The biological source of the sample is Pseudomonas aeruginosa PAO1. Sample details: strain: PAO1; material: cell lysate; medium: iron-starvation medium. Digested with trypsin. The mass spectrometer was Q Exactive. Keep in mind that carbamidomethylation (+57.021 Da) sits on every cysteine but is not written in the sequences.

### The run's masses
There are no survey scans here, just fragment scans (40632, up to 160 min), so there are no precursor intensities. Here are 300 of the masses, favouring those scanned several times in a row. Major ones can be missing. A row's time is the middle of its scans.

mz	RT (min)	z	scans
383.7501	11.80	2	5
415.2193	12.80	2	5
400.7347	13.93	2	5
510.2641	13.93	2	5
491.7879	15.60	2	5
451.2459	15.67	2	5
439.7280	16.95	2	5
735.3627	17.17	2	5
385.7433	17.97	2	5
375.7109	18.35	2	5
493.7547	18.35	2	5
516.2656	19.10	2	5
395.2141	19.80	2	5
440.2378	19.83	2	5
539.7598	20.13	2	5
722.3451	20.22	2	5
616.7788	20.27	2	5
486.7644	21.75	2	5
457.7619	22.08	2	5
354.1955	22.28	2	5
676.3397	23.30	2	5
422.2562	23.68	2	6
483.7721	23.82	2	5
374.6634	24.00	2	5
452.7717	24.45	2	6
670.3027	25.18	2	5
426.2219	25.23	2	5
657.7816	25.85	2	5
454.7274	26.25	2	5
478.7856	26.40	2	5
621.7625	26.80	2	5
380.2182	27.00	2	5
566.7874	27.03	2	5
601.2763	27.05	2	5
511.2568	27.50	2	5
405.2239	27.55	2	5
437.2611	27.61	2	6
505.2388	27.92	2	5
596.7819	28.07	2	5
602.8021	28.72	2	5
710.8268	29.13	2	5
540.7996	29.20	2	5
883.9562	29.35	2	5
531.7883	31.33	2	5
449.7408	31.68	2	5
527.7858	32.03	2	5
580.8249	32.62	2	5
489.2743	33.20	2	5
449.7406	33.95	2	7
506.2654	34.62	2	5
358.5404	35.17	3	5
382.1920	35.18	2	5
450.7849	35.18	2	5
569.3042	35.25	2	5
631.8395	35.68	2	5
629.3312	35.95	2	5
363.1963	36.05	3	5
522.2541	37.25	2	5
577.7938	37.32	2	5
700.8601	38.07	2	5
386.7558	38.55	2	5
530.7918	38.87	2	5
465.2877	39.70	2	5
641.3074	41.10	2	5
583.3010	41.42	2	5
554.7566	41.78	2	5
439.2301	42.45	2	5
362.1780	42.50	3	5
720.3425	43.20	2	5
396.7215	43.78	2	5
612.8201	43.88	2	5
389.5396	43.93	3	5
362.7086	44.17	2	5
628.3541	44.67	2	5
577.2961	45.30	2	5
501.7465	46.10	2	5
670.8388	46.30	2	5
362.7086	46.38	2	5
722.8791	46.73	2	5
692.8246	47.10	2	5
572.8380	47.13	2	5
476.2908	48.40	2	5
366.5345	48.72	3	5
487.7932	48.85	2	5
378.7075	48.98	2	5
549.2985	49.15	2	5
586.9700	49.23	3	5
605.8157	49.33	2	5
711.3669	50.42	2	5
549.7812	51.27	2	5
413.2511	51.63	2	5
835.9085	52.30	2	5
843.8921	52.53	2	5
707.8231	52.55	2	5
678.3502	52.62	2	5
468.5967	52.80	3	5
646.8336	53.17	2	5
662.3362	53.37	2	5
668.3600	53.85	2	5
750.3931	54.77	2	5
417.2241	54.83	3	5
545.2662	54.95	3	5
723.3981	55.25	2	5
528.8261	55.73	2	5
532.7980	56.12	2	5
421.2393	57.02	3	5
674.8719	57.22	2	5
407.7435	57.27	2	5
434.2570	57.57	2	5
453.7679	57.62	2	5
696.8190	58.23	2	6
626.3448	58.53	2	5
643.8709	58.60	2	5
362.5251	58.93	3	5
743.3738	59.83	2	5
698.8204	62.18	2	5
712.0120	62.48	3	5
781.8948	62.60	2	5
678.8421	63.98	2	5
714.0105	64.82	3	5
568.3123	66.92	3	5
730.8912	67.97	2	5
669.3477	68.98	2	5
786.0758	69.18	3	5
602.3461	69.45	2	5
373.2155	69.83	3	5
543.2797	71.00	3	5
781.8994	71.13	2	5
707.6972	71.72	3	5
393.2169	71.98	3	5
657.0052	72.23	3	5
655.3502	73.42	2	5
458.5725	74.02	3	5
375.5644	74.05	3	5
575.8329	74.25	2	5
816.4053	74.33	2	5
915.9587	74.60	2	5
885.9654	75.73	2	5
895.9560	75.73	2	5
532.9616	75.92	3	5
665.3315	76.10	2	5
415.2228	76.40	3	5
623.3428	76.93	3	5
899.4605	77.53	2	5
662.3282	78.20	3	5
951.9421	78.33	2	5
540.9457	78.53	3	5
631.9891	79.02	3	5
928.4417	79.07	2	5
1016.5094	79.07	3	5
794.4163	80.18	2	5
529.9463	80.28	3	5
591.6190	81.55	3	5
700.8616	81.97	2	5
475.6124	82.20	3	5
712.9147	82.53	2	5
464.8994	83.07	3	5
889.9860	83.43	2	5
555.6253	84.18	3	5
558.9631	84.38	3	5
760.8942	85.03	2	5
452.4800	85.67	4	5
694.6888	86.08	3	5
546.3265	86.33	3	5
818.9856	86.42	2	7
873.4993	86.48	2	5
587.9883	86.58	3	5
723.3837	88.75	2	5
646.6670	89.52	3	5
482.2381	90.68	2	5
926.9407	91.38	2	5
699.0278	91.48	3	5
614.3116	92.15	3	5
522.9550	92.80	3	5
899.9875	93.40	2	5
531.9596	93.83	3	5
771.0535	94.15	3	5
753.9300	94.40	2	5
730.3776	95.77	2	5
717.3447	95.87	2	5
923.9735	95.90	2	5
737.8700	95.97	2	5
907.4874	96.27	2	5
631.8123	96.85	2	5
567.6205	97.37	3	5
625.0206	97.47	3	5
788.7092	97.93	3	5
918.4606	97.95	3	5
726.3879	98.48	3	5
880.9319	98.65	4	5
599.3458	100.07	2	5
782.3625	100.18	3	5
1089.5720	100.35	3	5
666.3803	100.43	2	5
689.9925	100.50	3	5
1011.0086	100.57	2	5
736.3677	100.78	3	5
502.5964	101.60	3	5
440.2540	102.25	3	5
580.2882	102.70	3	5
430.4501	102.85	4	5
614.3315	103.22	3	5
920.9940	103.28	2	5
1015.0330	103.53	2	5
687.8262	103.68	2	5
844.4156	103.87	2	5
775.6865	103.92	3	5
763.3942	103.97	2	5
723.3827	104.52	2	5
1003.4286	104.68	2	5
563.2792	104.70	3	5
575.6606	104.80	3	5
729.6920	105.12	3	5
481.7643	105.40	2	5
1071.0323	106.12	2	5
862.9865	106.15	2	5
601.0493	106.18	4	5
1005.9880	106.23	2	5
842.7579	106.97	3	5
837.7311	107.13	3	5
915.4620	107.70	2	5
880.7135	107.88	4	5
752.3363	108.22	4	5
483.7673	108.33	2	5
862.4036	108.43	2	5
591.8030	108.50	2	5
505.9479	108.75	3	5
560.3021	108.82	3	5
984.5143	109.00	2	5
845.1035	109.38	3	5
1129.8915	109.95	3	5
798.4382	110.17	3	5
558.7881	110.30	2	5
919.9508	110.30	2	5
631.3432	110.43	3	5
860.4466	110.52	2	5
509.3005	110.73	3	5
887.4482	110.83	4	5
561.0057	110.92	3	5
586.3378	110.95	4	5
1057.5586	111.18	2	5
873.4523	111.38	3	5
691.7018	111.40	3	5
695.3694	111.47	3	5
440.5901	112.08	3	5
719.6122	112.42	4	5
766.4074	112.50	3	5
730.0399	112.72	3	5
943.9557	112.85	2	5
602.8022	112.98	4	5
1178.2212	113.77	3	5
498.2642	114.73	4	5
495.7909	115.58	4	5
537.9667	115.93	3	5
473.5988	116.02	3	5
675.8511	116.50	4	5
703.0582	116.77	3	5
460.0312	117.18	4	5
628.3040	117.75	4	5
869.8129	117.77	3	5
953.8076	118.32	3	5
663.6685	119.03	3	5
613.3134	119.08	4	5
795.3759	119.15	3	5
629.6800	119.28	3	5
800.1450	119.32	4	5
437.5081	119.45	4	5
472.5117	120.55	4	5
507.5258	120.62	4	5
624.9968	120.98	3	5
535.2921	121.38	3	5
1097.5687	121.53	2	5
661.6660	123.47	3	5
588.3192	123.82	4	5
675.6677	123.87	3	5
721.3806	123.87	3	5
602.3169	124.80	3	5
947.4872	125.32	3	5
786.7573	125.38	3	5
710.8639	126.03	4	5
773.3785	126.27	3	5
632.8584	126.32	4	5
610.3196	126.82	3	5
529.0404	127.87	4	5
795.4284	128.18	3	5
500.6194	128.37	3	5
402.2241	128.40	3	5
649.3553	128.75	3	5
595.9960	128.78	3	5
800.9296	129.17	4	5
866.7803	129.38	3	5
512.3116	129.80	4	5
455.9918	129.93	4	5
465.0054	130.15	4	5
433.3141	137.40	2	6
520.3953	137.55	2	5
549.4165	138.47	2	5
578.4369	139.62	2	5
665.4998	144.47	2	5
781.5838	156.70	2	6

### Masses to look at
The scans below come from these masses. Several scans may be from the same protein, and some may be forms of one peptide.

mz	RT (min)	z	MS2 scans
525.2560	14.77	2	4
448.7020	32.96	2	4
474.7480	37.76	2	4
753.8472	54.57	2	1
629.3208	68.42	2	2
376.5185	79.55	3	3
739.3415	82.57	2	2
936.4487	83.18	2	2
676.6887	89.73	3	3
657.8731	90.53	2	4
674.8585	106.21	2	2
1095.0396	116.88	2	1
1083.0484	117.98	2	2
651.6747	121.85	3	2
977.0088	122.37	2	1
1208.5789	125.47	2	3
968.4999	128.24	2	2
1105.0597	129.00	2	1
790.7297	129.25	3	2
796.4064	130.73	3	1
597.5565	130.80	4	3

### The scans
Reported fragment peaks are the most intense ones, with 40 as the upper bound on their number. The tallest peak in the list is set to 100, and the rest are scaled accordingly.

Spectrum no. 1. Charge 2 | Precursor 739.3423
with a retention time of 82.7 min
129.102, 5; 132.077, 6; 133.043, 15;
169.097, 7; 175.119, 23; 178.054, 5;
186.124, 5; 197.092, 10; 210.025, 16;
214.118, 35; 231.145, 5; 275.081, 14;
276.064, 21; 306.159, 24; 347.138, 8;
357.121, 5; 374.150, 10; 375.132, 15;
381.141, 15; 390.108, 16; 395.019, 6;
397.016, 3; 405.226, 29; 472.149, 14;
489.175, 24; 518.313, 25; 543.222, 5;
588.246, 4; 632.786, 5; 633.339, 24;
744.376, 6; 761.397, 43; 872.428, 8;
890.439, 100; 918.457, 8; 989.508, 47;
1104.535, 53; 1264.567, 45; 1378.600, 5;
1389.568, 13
Ion assignments: 175.119 y1; 306.159 y2; 405.226 y3; 518.313 y4; 633.339 y5; 761.397 y6; 890.439 y7; 989.508 y8; 1104.535 y9; 1264.567 y10; 632.786 y10^2+; 1378.600 y11; 214.118 b2; 374.150 b3; 489.175 b4; 588.246 b5; 744.376 y6-17; 872.428 y7-18; 197.092 b2-17; 357.121 b3-17; 472.149 b4-17; 186.124 a2; 275.081 int. NC; 276.064 int. CD; 375.132 int. CDV; 390.108 int. NCD; 133.043 imm. C(cam)
Potential peptides: {"VNCDVEQDIVMR": "secure"}

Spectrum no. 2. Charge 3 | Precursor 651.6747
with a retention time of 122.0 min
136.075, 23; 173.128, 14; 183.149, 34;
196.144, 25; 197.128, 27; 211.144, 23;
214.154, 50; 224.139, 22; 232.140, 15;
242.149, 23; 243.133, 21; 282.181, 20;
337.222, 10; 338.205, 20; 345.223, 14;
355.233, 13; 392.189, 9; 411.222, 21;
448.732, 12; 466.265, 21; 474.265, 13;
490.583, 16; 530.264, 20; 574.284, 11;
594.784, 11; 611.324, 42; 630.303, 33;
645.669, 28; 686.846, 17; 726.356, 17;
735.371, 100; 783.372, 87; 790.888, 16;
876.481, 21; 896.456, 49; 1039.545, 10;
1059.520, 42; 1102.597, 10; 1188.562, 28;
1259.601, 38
Ion assignments: 232.140 y2; 345.223 y3; 474.265 y4; 611.324 y5; 726.356 y6; 783.372 y7; 392.189 y7^2+; 896.456 y8; 448.732 y8^2+; 1059.520 y9; 530.264 y9^2+; 1188.562 y10; 594.784 y10^2+; 1259.601 y11; 630.303 y11^2+; 686.846 y12^2+; 735.371 y13^2+; 242.149 b2; 355.233 b3; 790.888 y14-18^2+; 224.139 b2-18; 337.222 b3-18; 338.205 b3-17; 466.265 b4-18; 876.481 b8-18; 1039.545 b9-18; 214.154 a2; 645.669 parent-18^3+; 183.149 int. PL-28; 211.144 int. PL; 243.133 int. LE; 282.181 int. PLA; 411.222 int. EPLA; 574.284 int. PLAEY; 136.075 imm. Y
Potential peptides: {"QLLEPLAEYLGDHEIGR": "secure"}

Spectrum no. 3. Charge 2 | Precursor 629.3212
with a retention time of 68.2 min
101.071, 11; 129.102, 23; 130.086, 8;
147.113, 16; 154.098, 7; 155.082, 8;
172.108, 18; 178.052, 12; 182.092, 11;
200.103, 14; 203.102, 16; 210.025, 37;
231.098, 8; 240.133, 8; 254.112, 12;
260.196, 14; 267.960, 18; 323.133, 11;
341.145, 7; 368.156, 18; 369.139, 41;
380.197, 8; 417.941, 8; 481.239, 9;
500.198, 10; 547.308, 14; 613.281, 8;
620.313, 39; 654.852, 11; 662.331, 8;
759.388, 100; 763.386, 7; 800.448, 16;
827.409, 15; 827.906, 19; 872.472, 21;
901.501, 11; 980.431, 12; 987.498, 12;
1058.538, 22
Ion assignments: 147.113 y1; 260.196 y2; 547.308 y5; 662.331 y6; 759.388 y7; 380.197 y7^2+; 872.472 y8; 987.498 y9; 1058.538 y10; 200.103 b2; 129.102 y1-18; 130.086 y1-17; 182.092 b2-18; 254.112 b3-17; 368.156 b4-18; 369.139 b4-17; 481.239 b5-18; 980.431 b10-18; 101.071 a1; 172.108 a2; 620.313 parent-18^2+; 500.198 int. PDSAE; 613.281 int. PDSAEL
Potential peptides: {"QAADLPDSAELK": "secure"}

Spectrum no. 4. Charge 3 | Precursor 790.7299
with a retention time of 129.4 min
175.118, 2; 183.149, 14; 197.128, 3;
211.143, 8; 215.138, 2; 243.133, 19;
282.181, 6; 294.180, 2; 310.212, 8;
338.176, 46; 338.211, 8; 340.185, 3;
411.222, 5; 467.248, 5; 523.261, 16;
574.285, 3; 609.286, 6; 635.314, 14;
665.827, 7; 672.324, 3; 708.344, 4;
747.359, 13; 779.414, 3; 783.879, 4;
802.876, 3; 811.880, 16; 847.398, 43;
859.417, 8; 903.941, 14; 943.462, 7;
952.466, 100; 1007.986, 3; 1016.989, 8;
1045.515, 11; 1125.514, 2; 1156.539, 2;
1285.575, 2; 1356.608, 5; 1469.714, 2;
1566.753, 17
Ion assignments: 175.118 y1; 779.414 y6; 1045.515 y8; 523.261 y8^2+; 609.286 y10^2+; 665.827 y11^2+; 747.359 y12^2+; 811.880 y13^2+; 847.398 y14^2+; 903.941 y15^2+; 952.466 y16^2+; 338.211 b3; 467.248 b4; 802.876 y13-18^2+; 943.462 y16-18^2+; 1007.986 b18-18^2+; 197.128 a2; 310.212 a3; 183.149 int. PL-28; 211.143 int. PL; 215.138 int. LE-28; 243.133 int. LE; 282.181 int. PLA; 340.185 int. LEP; 411.222 int. EPLA; 574.285 int. PLAEY
Potential peptides: {"[-17.0265]-QLLEPLAEYLGDHEIGRDYR": "secure"}

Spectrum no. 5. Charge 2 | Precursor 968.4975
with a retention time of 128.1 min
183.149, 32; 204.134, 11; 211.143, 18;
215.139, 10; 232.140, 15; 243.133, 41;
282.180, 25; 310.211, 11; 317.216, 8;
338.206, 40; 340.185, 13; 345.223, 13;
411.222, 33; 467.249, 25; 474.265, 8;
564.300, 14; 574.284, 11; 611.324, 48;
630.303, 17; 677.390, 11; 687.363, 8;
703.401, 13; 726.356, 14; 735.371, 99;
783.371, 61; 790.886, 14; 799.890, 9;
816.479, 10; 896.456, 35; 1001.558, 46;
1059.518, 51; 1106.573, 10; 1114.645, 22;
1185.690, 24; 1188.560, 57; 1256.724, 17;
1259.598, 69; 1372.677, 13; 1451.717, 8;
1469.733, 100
Compared with scan 2, the neutral mass is about 17.02 Da lighter. Shared peaks include that scan's y6, y7, y8, y9, y10, y11, y11^2+ and y13^2+. Shifted by that mass: scan 2's b3 to 338.206.
Ion assignments: 232.140 y2; 345.223 y3; 474.265 y4; 611.324 y5; 726.356 y6; 783.371 y7; 896.456 y8; 1059.518 y9; 1188.560 y10; 1259.598 y11; 630.303 y11^2+; 1372.677 y12; 1469.733 y13; 735.371 y13^2+; 799.890 y14^2+; 338.206 b3; 467.249 b4; 564.300 b5; 677.390 b6; 1451.717 y13-18; 790.886 y14-18^2+; 310.211 a3; 183.149 int. PL-28; 211.143 int. PL; 215.139 int. LE-28; 243.133 int. LE; 282.180 int. PLA; 340.185 int. LEP; 411.222 int. EPLA; 574.284 int. PLAEY
Potential peptides: {"[-17.0265]-QLLEPLAEYLGDHEIGR": "secure"}

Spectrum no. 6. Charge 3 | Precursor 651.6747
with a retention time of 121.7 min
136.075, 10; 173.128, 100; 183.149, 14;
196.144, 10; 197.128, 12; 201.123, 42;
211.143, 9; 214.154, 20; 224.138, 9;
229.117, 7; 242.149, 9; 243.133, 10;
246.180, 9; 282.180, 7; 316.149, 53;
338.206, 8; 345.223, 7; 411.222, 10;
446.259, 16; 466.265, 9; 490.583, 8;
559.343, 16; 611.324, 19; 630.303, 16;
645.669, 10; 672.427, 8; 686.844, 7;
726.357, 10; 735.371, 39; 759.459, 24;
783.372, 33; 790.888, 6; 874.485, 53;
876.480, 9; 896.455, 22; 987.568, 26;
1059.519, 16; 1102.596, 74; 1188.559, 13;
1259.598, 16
Same precursor as scan 2 and at about the same time. Shared peaks include that scan's y7, y8, y9, y10, y11, y11^2+, y12^2+ and y13^2+.
Ion assignments: 345.223 y3; 611.324 y5; 726.357 y6; 783.372 y7; 896.455 y8; 1059.519 y9; 1188.559 y10; 1259.598 y11; 630.303 y11^2+; 686.844 y12^2+; 735.371 y13^2+; 242.149 b2; 790.888 y14-18^2+; 224.138 b2-18; 338.206 b3-17; 466.265 b4-18; 876.480 b8-18; 214.154 a2; 645.669 parent-18^3+; 282.180 int. PLA; 411.222 int. EPLA; 136.075 imm. Y
Potential peptides: {"QLLEPLAEYLGDHEIGR": "secure"}

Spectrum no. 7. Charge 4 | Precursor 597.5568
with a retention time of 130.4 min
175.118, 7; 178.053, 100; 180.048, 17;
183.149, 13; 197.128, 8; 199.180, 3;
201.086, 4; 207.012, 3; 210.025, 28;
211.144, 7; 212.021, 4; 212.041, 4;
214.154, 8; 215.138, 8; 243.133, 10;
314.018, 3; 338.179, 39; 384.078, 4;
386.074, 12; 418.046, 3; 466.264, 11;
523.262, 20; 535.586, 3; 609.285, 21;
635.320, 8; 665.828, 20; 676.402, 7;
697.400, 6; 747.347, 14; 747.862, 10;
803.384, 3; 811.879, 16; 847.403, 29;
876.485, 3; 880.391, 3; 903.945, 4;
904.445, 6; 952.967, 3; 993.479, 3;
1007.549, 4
Relative to scan 4, this peptide measures about 17.03 Da heavier. The peaks in common include scan 4's y1, y8^2+, y10^2+, y11^2+, y12^2+, y13^2+, y14^2+ and y15^2+.
Ion assignments: 175.118 y1; 338.179 y2; 523.262 y8^2+; 609.285 y10^2+; 665.828 y11^2+; 747.347 y12^2+; 811.879 y13^2+; 847.403 y14^2+; 903.945 y15^2+; 635.320 y16^3+; 803.384 y13-17^2+; 466.264 b4-18; 676.402 b6-18; 876.485 b8-18; 214.154 a2; 183.149 int. PL-28; 201.086 int. AE; 211.144 int. PL; 215.138 int. LE-28; 243.133 int. LE; 904.445 y15^2+ isotope
Potential peptides: {"QLLEPLAEYLGDHEIGRDYR": "secure"}

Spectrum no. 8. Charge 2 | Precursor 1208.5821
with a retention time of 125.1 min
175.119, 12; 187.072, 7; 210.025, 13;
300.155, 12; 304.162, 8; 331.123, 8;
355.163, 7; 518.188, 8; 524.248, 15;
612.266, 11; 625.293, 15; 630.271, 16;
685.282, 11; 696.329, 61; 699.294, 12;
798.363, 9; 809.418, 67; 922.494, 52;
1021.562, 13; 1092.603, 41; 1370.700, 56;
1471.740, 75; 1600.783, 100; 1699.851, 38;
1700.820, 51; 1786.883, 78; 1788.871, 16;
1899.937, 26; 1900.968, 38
Ion assignments: 175.119 y1; 304.162 y2; 524.248 y4; 625.293 y5; 696.329 y6; 809.418 y7; 922.494 y8; 1021.562 y9; 1092.603 y10; 1370.700 y12; 1471.740 y13; 1600.783 y14; 1699.851 y15; 1786.883 y16; 187.072 b2; 331.123 b4; 630.271 b7; 612.266 b7-18; 699.294 b8-18; 798.363 b9-18; 300.155 int. GEL
Potential peptides: {"DAGSGELSVETYDAVILATGYER": "secure"}

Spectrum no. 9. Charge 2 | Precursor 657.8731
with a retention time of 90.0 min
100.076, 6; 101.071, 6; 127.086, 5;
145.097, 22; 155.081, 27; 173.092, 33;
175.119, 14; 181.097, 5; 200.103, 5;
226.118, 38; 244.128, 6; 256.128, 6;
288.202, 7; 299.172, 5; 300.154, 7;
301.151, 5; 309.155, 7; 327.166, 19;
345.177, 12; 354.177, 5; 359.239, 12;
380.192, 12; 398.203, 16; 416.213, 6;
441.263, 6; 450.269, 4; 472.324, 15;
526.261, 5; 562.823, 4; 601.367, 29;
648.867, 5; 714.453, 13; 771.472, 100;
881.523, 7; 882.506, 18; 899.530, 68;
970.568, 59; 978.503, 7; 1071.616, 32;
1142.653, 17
Ion assignments: 175.119 y1; 288.202 y2; 359.239 y3; 472.324 y4; 601.367 y5; 714.453 y6; 771.472 y7; 899.530 y8; 450.269 y8^2+; 970.568 y9; 1071.616 y10; 1142.653 y11; 173.092 b2; 244.128 b3; 345.177 b4; 416.213 b5; 881.523 y8-18; 882.506 y8-17; 441.263 y8-18^2+; 562.823 y11-18^2+; 155.081 b2-18; 226.118 b3-18; 327.166 b4-18; 398.203 b5-18; 526.261 b6-18; 145.097 a2; 648.867 parent-18^2+; 200.103 int. AQ; 299.172 int. QGI; 300.154 int. GIE; 301.151 int. TAQ; 101.071 imm. Q
Potential peptides: {"ATATAQGIELALR": "secure"}

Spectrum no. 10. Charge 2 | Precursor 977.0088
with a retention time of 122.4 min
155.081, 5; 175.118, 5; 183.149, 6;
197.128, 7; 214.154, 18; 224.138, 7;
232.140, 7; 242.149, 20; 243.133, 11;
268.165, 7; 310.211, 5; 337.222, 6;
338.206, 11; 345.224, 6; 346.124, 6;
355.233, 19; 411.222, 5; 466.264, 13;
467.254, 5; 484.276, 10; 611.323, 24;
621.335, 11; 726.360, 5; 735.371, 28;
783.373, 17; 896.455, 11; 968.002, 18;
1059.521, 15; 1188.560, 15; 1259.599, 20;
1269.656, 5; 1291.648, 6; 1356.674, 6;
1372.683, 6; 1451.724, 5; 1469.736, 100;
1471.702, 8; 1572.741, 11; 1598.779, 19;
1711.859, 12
The same neutral mass as scan 2, in a different charge state and at about the same time. Shared peaks include that scan's y3, y5, y7, y8, y9, y10, y11 and y13^2+.
Ion assignments: 175.118 y1; 232.140 y2; 345.224 y3; 611.323 y5; 783.373 y7; 896.455 y8; 1059.521 y9; 1188.560 y10; 1259.599 y11; 1372.683 y12; 1469.736 y13; 735.371 y13^2+; 1598.779 y14; 1711.859 y15; 242.149 b2; 355.233 b3; 484.276 b4; 1451.724 y13-18; 224.138 b2-18; 337.222 b3-18; 338.206 b3-17; 466.264 b4-18; 467.254 b4-17; 214.154 a2; 968.002 parent-18^2+; 243.133 int. LE; 411.222 int. EPLA
Potential peptides: {"QLLEPLAEYLGDHEIGR": "secure"}

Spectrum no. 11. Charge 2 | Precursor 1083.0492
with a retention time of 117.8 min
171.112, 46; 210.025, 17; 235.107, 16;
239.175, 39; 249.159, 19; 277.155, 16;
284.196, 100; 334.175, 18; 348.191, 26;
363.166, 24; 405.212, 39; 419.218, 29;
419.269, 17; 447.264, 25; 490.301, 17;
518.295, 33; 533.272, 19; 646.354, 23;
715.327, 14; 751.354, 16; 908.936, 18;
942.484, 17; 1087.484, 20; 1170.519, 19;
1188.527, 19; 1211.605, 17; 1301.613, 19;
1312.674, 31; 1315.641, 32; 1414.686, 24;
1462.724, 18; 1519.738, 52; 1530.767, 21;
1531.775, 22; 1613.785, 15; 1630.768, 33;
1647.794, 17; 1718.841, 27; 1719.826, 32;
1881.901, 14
Ion assignments: 942.484 y9; 1315.641 y13; 1462.724 y14; 1519.738 y15; 1647.794 y16; 1718.841 y17; 1881.901 y18; 171.112 b2; 284.196 b3; 447.264 b4; 518.295 b5; 646.354 b6; 1530.767 b15; 1630.768 y16-17; 908.936 b18-17^2+; 490.301 a5; 235.107 int. YA; 249.159 int. IY-28; 277.155 int. IY; 348.191 int. AIY; 363.166 int. YAQ; 1531.775 b15 isotope
Potential peptides: {"VAIYAQGFSQASHGLSDTLLS": "probable"}

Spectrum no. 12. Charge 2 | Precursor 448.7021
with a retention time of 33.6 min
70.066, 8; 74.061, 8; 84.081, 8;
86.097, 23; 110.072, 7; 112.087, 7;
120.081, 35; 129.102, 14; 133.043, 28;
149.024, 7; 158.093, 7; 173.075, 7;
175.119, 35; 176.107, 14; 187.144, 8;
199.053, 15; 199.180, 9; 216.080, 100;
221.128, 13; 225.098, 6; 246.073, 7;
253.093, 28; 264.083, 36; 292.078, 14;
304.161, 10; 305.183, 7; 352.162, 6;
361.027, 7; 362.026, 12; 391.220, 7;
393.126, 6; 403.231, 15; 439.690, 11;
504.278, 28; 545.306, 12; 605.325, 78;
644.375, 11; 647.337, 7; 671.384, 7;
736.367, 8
Ion assignments: 175.119 y1; 304.161 y2; 403.231 y3; 504.278 y4; 605.325 y5; 736.367 y6; 292.078 b2; 393.126 b3; 158.093 y1-17; 133.043 a1; 264.083 a2; 74.061 imm. T; 112.087 imm. R-17
Potential peptides: {"CMTTVER": "secure"}

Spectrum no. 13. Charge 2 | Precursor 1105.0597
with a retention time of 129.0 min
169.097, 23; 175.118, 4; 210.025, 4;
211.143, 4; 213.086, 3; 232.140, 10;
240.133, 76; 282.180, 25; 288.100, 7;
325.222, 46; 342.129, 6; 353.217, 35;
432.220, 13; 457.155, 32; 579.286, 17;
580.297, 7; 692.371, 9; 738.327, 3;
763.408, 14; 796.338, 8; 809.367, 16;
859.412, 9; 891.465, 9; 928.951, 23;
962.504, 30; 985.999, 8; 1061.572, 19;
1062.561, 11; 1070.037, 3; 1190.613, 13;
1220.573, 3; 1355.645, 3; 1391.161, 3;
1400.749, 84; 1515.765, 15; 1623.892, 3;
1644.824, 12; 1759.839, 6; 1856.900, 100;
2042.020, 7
Ion assignments: 175.118 y1; 232.140 y2; 432.220 y4; 579.286 y5; 692.371 y6; 763.408 y7; 891.465 y8; 962.504 y9; 1061.572 y10; 1190.613 y11; 1400.749 y13; 1515.765 y14; 1644.824 y15; 1759.839 y16; 1856.900 y17; 928.951 y17^2+; 169.097 b2; 240.133 b3; 353.217 b4; 809.367 b8; 325.222 a4; 211.143 int. LP; 213.086 int. PD; 282.180 int. PAL; 342.129 int. PDE; 457.155 int. PDED
Potential peptides: {"APALPDEDPLEVAQALFAEGR": "secure"}

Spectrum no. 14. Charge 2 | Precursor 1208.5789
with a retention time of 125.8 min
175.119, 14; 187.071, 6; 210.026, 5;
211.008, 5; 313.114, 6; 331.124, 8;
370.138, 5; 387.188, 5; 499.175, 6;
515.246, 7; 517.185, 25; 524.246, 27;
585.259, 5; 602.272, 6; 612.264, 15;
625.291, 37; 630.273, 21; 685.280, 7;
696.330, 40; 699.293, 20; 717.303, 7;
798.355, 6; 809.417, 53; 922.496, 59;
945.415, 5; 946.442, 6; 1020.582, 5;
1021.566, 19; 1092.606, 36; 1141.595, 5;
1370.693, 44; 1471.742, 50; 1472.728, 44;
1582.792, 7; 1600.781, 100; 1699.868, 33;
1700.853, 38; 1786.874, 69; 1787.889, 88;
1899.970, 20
The same precursor as scan 8. Recurring here: scan 8's y8, y9, y10, y12, y13, y14, y15 and y16.
Ion assignments: 175.119 y1; 524.246 y4; 625.291 y5; 696.330 y6; 809.417 y7; 922.496 y8; 1021.566 y9; 1092.606 y10; 1370.693 y12; 1471.742 y13; 1600.781 y14; 1699.868 y15; 1786.874 y16; 1899.970 y17; 187.071 b2; 331.124 b4; 517.185 b6; 630.273 b7; 717.303 b8; 945.415 b10; 313.114 b4-18; 370.138 b5-18; 499.175 b6-18; 612.264 b7-18; 699.293 b8-18; 798.355 b9-18; 387.188 int. SGEL; 1787.889 y16 isotope
Potential peptides: {"DAGSGELSVETYDAVILATGYER": "secure"}

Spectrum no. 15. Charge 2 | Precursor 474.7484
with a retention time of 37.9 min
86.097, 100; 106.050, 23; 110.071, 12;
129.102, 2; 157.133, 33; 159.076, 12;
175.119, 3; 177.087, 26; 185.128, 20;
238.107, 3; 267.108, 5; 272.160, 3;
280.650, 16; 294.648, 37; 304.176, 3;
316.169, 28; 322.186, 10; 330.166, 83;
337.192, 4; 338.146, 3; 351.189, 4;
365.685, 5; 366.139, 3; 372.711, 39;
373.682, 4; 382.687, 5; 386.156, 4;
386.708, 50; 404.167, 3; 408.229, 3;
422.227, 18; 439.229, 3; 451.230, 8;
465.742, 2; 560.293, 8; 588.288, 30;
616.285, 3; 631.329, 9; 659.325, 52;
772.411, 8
Ion assignments: 106.050 y1; 177.087 y2; 382.687 y7^2+; 439.229 y8^2+; 185.128 b2; 322.186 b3; 451.230 b4; 588.288 b5; 294.648 b5^2+; 659.325 b6; 330.166 b6^2+; 772.411 b7; 386.708 b7^2+; 422.227 b8^2+; 159.076 y2-18; 272.160 y3-18; 373.682 y7-18^2+; 304.176 b3-18; 157.133 a2; 560.293 a5; 631.329 a6; 465.742 parent-18^2+; 267.108 int. HE; 338.146 int. EHA; 386.156 int. HEH-18; 404.167 int. HEH; 86.097 imm. L/I; 110.071 imm. H
Potential peptides: {"ALHEHALAS": "secure"}

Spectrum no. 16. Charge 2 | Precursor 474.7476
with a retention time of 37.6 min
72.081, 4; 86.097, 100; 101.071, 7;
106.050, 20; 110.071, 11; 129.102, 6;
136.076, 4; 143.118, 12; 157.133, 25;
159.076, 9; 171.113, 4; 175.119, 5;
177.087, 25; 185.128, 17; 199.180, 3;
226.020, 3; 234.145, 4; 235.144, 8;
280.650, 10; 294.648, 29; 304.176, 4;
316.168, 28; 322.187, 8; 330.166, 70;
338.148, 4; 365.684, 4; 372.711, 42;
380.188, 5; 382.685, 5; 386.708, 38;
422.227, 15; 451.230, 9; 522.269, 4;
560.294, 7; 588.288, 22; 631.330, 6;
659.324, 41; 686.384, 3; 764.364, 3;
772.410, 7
The same precursor as scan 15 and at about the same time. The peaks in common include scan 15's b6, b6^2+, b7, b7^2+, b8^2+, y1, y2 and y7^2+.
Ion assignments: 106.050 y1; 177.087 y2; 764.364 y7; 382.685 y7^2+; 185.128 b2; 322.187 b3; 451.230 b4; 588.288 b5; 294.648 b5^2+; 659.324 b6; 330.166 b6^2+; 772.410 b7; 386.708 b7^2+; 422.227 b8^2+; 159.076 y2-18; 304.176 b3-18; 157.133 a2; 560.294 a5; 631.330 a6; 338.148 int. EHA; 86.097 imm. L/I; 110.071 imm. H
Potential peptides: {"ALHEHALAS": "secure"}

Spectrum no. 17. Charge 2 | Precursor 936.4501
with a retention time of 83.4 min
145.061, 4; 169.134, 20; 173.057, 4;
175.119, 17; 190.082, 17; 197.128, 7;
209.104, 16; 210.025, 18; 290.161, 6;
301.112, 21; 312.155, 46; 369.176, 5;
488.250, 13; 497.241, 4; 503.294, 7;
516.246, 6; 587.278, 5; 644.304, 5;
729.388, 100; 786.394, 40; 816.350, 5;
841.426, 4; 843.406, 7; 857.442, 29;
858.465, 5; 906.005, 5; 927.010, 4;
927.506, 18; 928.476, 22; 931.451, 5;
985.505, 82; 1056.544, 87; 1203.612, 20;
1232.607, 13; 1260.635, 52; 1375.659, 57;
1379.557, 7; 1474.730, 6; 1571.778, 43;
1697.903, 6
Ion assignments: 175.119 y1; 503.294 y4; 729.388 y6; 857.442 y7; 928.476 y8; 985.505 y9; 1056.544 y10; 1203.612 y11; 1260.635 y12; 1375.659 y13; 1474.730 y14; 1571.778 y15; 786.394 y15^2+; 173.057 b2; 301.112 b3; 497.241 b5; 816.350 b8; 841.426 y16-18^2+; 145.061 a2; 169.134 int. PV-28; 197.128 int. PV; 312.155 int. PVD; 369.176 int. PVDG; 516.246 int. PVDGF; 587.278 int. PVDGFA
Potential peptides: {"DGQPVDGFAGAQPESQIR": "secure"}

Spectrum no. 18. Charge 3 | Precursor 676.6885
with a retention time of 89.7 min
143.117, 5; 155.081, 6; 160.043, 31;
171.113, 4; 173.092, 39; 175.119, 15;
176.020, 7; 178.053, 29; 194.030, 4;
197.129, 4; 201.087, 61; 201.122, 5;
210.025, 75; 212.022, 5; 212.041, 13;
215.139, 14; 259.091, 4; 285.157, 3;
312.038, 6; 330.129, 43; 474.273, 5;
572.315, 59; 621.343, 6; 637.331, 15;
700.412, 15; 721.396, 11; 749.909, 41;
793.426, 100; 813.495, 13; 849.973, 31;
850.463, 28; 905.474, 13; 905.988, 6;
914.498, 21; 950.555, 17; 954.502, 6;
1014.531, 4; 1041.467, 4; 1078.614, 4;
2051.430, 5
Ion assignments: 175.119 y1; 572.315 y6; 700.412 y7; 813.495 y8; 950.555 y9; 1078.614 y10; 621.343 y11^2+; 721.396 y13^2+; 749.909 y14^2+; 793.426 y15^2+; 849.973 y16^2+; 914.498 y17^2+; 201.087 b2; 330.129 b3; 905.474 y17-18^2+; 173.092 a2; 1014.531 parent^2+; 155.081 int. PG; 201.122 int. IS; 259.091 int. EE
Potential peptides: {"AEEISGSLYQHLKPGTAAR": "secure"}

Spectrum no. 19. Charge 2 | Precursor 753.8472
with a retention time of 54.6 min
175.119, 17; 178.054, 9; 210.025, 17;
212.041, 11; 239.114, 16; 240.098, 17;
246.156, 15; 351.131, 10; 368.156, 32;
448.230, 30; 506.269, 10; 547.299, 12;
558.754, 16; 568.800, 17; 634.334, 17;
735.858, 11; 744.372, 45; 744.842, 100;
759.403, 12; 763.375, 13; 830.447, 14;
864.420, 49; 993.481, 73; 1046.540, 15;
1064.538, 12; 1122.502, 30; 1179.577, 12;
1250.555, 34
Ion assignments: 175.119 y1; 448.230 y3; 547.299 y4; 634.334 y5; 763.375 y6; 864.420 y7; 993.481 y8; 1122.502 y9; 1250.555 y10; 239.114 b2-18; 240.098 b2-17; 368.156 b3-17; 744.842 parent-18^2+
Potential peptides: {"QQQEETESVCLR": "secure"}

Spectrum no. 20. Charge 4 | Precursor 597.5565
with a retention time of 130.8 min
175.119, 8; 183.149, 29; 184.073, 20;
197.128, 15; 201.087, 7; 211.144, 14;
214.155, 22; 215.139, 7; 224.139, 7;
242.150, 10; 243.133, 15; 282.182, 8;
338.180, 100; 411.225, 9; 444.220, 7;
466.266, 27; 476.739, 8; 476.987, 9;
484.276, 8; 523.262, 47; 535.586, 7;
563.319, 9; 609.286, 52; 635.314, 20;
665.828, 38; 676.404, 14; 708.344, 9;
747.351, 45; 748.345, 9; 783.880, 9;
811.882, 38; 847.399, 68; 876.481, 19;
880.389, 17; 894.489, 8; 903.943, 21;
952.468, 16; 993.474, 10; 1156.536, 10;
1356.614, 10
The same precursor as scan 7 and at about the same time. Shared peaks include scan 7's y2, y8^2+, y10^2+, y11^2+, y13^2+, y14^2+, y15^2+ and y16^3+.
Ion assignments: 175.119 y1; 338.180 y2; 523.262 y8^2+; 609.286 y10^2+; 665.828 y11^2+; 444.220 y11^3+; 811.882 y13^2+; 847.399 y14^2+; 903.943 y15^2+; 952.468 y16^2+; 635.314 y16^3+; 242.150 b2; 484.276 b4; 894.489 b8; 224.139 b2-18; 466.266 b4-18; 563.319 b5-18; 676.404 b6-18; 876.481 b8-18; 214.155 a2; 183.149 int. PL-28; 201.087 int. AE; 211.144 int. PL; 215.139 int. LE-28; 243.133 int. LE; 282.182 int. PLA; 411.225 int. EPLA
Potential peptides: {"QLLEPLAEYLGDHEIGRDYR": "secure"}

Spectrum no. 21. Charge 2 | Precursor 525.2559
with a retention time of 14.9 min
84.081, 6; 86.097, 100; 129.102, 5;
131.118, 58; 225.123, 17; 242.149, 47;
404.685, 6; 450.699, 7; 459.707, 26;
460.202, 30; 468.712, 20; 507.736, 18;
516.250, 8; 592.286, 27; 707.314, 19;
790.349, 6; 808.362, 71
Ion assignments: 592.286 y4; 707.314 y5; 808.362 y6; 404.685 y6^2+; 468.712 y7^2+; 242.149 b2; 129.102 y1-18; 790.349 y6-18; 459.707 y7-18^2+; 460.202 y7-17^2+; 225.123 b2-17; 516.250 parent-18^2+; 84.081 imm. K-17; 86.097 imm. L/I
Potential peptides: {"LQTDERCK": "secure"}

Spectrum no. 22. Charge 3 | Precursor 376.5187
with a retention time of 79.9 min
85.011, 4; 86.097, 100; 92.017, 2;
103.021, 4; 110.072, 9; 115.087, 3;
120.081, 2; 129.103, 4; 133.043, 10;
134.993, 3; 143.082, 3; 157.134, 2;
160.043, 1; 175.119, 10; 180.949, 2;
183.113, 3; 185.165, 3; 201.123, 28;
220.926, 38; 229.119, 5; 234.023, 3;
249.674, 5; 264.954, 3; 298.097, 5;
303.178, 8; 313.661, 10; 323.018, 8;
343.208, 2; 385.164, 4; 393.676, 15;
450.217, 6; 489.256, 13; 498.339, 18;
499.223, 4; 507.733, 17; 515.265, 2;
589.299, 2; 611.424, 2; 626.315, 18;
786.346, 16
Ion assignments: 175.119 y1; 303.178 y2; 489.256 y3; 626.315 y4; 313.661 y4^2+; 110.072 imm. H
Potential peptides: {"SEREHWQR": "uncertain"}

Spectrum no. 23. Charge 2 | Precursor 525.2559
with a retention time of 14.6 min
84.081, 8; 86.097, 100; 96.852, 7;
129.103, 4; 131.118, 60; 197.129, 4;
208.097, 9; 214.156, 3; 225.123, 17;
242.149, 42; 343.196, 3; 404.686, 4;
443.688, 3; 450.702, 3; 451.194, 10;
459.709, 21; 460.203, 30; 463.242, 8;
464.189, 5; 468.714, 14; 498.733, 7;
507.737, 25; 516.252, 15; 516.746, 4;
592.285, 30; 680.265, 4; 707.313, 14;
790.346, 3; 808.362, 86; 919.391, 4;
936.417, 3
The same precursor as scan 21 and at about the same time. The peaks in common include that scan's b2, y4, y5, y6, y6^2+ and y7^2+.
Ion assignments: 463.242 y3; 592.285 y4; 707.313 y5; 808.362 y6; 404.686 y6^2+; 936.417 y7; 468.714 y7^2+; 242.149 b2; 343.196 b3; 129.103 y1-18; 790.346 y6-18; 919.391 y7-17; 459.709 y7-18^2+; 460.203 y7-17^2+; 225.123 b2-17; 443.688 b7-17^2+; 214.156 a2; 516.252 parent-18^2+; 516.746 parent-17^2+; 84.081 imm. K-17; 86.097 imm. L/I
Potential peptides: {"LQTDERCK": "secure"}

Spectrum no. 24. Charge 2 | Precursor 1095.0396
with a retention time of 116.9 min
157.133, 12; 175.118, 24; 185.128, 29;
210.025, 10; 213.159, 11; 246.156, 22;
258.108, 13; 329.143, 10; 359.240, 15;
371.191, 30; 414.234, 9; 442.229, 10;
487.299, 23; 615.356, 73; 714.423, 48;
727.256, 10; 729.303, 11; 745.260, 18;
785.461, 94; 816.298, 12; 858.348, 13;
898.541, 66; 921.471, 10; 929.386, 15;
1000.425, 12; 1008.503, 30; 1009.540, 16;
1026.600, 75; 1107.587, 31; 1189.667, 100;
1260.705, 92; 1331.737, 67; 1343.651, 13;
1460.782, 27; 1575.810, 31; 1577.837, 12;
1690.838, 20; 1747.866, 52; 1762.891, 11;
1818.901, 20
Ion assignments: 175.118 y1; 246.156 y2; 359.240 y3; 487.299 y4; 615.356 y5; 714.423 y6; 785.461 y7; 898.541 y8; 1026.600 y9; 1189.667 y10; 1260.705 y11; 1331.737 y12; 1460.782 y13; 1575.810 y14; 1690.838 y15; 1747.866 y16; 1818.901 y17; 185.128 b2; 371.191 b4; 442.229 b5; 729.303 b8; 858.348 b9; 929.386 b10; 1000.425 b11; 157.133 a2; 414.234 a5; 258.108 int. AAD; 329.143 int. AADA
Potential peptides: {"LAADAGDDEAAYQLAVQQLAR": "probable"}

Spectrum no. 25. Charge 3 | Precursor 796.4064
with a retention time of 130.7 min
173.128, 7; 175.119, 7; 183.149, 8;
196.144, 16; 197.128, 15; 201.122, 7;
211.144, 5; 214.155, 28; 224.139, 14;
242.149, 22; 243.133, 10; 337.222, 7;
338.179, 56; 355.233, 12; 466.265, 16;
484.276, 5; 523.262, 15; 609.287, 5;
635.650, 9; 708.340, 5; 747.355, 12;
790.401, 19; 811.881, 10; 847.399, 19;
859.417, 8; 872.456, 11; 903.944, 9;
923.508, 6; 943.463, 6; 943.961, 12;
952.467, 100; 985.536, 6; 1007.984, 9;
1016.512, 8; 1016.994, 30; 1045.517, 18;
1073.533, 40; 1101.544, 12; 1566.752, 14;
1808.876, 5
The same neutral mass as scan 20, in a different charge state and at about the same time. Recurring here: that scan's y1, y2, y8^2+, y10^2+, y13^2+, y14^2+, y15^2+ and y16^2+.
Ion assignments: 175.119 y1; 338.179 y2; 1045.517 y8; 523.262 y8^2+; 609.287 y10^2+; 747.355 y12^2+; 811.881 y13^2+; 847.399 y14^2+; 903.944 y15^2+; 952.467 y16^2+; 1016.994 y17^2+; 1073.533 y18^2+; 242.149 b2; 355.233 b3; 484.276 b4; 943.463 y16-18^2+; 943.961 y16-17^2+; 1007.984 y17-18^2+; 224.139 b2-18; 337.222 b3-18; 466.265 b4-18; 1016.512 b18-18^2+; 214.155 a2; 790.401 parent-18^3+; 183.149 int. PL-28; 211.144 int. PL; 243.133 int. LE
Potential peptides: {"QLLEPLAEYLGDHEIGRDYR": "secure"}

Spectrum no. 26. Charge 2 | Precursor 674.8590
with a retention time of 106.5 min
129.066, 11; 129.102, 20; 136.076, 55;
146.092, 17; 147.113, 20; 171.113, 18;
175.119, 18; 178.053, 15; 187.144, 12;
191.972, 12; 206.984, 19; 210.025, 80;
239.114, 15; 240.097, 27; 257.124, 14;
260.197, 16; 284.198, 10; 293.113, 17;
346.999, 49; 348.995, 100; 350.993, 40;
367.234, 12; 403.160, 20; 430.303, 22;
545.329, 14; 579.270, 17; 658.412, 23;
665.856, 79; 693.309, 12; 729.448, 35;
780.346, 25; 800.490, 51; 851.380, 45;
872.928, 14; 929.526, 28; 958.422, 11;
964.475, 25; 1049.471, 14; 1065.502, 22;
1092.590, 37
Ion assignments: 147.113 y1; 260.197 y2; 430.303 y4; 545.329 y5; 658.412 y6; 729.448 y7; 800.490 y8; 929.526 y9; 1092.590 y10; 257.124 b2; 129.102 y1-18; 239.114 b2-18; 240.097 b2-17; 403.160 b3-17; 958.422 b9-18; 665.856 parent-18^2+; 171.113 int. GL; 284.198 int. GLL; 293.113 int. YE; 136.076 imm. Y
Potential peptides: {"QQYEAALDGLLK": "secure"}

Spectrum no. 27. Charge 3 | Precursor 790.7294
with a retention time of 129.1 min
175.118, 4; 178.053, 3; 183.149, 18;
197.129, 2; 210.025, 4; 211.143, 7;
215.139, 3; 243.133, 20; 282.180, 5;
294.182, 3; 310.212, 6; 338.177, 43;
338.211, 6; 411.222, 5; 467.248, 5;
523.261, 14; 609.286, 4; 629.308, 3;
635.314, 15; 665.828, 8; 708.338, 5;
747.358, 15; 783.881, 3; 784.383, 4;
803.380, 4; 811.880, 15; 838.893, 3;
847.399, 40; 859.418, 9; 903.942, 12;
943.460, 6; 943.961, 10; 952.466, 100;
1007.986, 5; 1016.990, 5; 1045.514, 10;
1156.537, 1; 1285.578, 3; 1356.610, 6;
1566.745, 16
Same precursor as scan 4 and at about the same time. Shared peaks include scan 4's y8^2+, y10^2+, y11^2+, y12^2+, y13^2+, y14^2+, y15^2+ and y16^2+.
Ion assignments: 175.118 y1; 1045.514 y8; 523.261 y8^2+; 609.286 y10^2+; 665.828 y11^2+; 747.358 y12^2+; 811.880 y13^2+; 847.399 y14^2+; 903.942 y15^2+; 952.466 y16^2+; 467.248 b4; 943.460 y16-18^2+; 943.961 y16-17^2+; 1007.986 b18-18^2+; 197.129 a2; 310.212 a3; 183.149 int. PL-28; 211.143 int. PL; 215.139 int. LE-28; 243.133 int. LE; 282.180 int. PLA; 411.222 int. EPLA
Potential peptides: {"[-17.0265]-QLLEPLAEYLGDHEIGRDYR": "secure"}

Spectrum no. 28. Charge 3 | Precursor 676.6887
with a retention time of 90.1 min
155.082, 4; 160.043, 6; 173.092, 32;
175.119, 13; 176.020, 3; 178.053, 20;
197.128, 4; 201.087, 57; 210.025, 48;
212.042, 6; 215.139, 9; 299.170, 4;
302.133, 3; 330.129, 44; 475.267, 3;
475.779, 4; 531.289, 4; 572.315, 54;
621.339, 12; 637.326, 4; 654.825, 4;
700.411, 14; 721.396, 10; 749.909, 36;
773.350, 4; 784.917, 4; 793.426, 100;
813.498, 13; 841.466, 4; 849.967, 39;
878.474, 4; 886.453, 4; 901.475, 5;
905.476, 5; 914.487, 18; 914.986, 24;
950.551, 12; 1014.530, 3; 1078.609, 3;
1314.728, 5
The same precursor as scan 18 and at about the same time. Shared peaks include scan 18's y9, y10, y11^2+, y13^2+, y14^2+, y15^2+, y16^2+ and y17^2+.
Ion assignments: 175.119 y1; 475.267 y5; 572.315 y6; 700.411 y7; 813.498 y8; 950.551 y9; 475.779 y9^2+; 1078.609 y10; 621.339 y11^2+; 721.396 y13^2+; 749.909 y14^2+; 793.426 y15^2+; 849.967 y16^2+; 914.487 y17^2+; 201.087 b2; 330.129 b3; 784.917 y15-17^2+; 905.476 y17-18^2+; 173.092 a2; 302.133 a3; 1014.530 parent^2+; 155.082 int. PG; 914.986 y17^2+ isotope
Potential peptides: {"AEEISGSLYQHLKPGTAAR": "secure"}

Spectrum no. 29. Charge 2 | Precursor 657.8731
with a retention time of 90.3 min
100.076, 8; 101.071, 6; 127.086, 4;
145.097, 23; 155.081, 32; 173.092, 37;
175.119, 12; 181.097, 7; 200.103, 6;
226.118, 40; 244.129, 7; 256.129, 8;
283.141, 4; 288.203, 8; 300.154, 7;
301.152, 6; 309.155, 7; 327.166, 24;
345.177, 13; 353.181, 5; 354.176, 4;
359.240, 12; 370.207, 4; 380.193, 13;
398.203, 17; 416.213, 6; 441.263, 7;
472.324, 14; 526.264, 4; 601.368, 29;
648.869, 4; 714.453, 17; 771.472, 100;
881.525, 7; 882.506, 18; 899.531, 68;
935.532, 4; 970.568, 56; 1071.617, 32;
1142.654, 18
The same precursor as scan 9 and at about the same time. Recurring here: that scan's y4, y5, y6, y7, y8, y9, y10 and y11.
Ion assignments: 175.119 y1; 288.203 y2; 359.240 y3; 472.324 y4; 601.368 y5; 714.453 y6; 771.472 y7; 899.531 y8; 970.568 y9; 1071.617 y10; 1142.654 y11; 173.092 b2; 244.129 b3; 345.177 b4; 416.213 b5; 881.525 y8-18; 882.506 y8-17; 441.263 y8-18^2+; 155.081 b2-18; 226.118 b3-18; 327.166 b4-18; 398.203 b5-18; 526.264 b6-18; 145.097 a2; 648.869 parent-18^2+; 200.103 int. AQ; 283.141 int. TAQ-18; 300.154 int. GIE; 301.152 int. TAQ; 370.207 int. AQGI; 101.071 imm. Q
Potential peptides: {"ATATAQGIELALR": "secure"}

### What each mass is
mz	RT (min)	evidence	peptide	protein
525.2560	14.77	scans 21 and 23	LQTDERCK	pvdA
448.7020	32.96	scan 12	CMTTVER	pvdA
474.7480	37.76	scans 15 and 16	ALHEHALAS	pvdA
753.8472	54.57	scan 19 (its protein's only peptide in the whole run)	QQQEETESVCLR	PA2567 (rests on one peptide)
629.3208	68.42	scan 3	QAADLPDSAELK	Thioredoxin (Q9HWW7)
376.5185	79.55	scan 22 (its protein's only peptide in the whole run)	SEREHWQR (uncertain)	Methyltransferase domain-containing protein (Q9HV06), if the peptide is right (rests on one peptide)
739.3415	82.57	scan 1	VNCDVEQDIVMR	Thioredoxin (Q9HWW7)
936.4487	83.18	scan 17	DGQPVDGFAGAQPESQIR	Thioredoxin (Q9HWW7)
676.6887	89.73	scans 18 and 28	AEEISGSLYQHLKPGTAAR	pvdA
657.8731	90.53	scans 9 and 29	ATATAQGIELALR	pvdA
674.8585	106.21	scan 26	QQYEAALDGLLK	Thioredoxin (Q9HWW7)
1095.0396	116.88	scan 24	LAADAGDDEAAYQLAVQQLAR	Thioredoxin (Q9HWW7)
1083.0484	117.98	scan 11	VAIYAQGFSQASHGLSDTLLS	pvdA
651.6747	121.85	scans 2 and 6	QLLEPLAEYLGDHEIGR	pvdA
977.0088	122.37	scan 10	QLLEPLAEYLGDHEIGR	pvdA
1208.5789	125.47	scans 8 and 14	DAGSGELSVETYDAVILATGYER	pvdA
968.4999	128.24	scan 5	[-17.0265]-QLLEPLAEYLGDHEIGR	pvdA
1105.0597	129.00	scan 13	APALPDEDPLEVAQALFAEGR	Thioredoxin (Q9HWW7)
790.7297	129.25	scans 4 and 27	[-17.0265]-QLLEPLAEYLGDHEIGRDYR	pvdA
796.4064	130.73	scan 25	QLLEPLAEYLGDHEIGRDYR	pvdA
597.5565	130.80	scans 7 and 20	QLLEPLAEYLGDHEIGRDYR	pvdA

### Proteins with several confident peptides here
- Scans 1, 3, 13, 17, 24 and 26: 6 peptides of Thioredoxin (PA4061, Q9HWW7). These scans cover residues 63-74, 88-105, 114-134, 200-211 and 214-246 of its 289 residues.
- Scans 2, 4, 5, 6, 7, 8, 9, 10, 11, 12, 14, 15, 16, 18, 20, 21, 23, 25, 27, 28 and 29: 9 peptides of L-ornithine N(5)-monooxygenase (pvdA, Q51548). These scans cover residues 315-357, 362-410 and 416-443 of its 443 residues.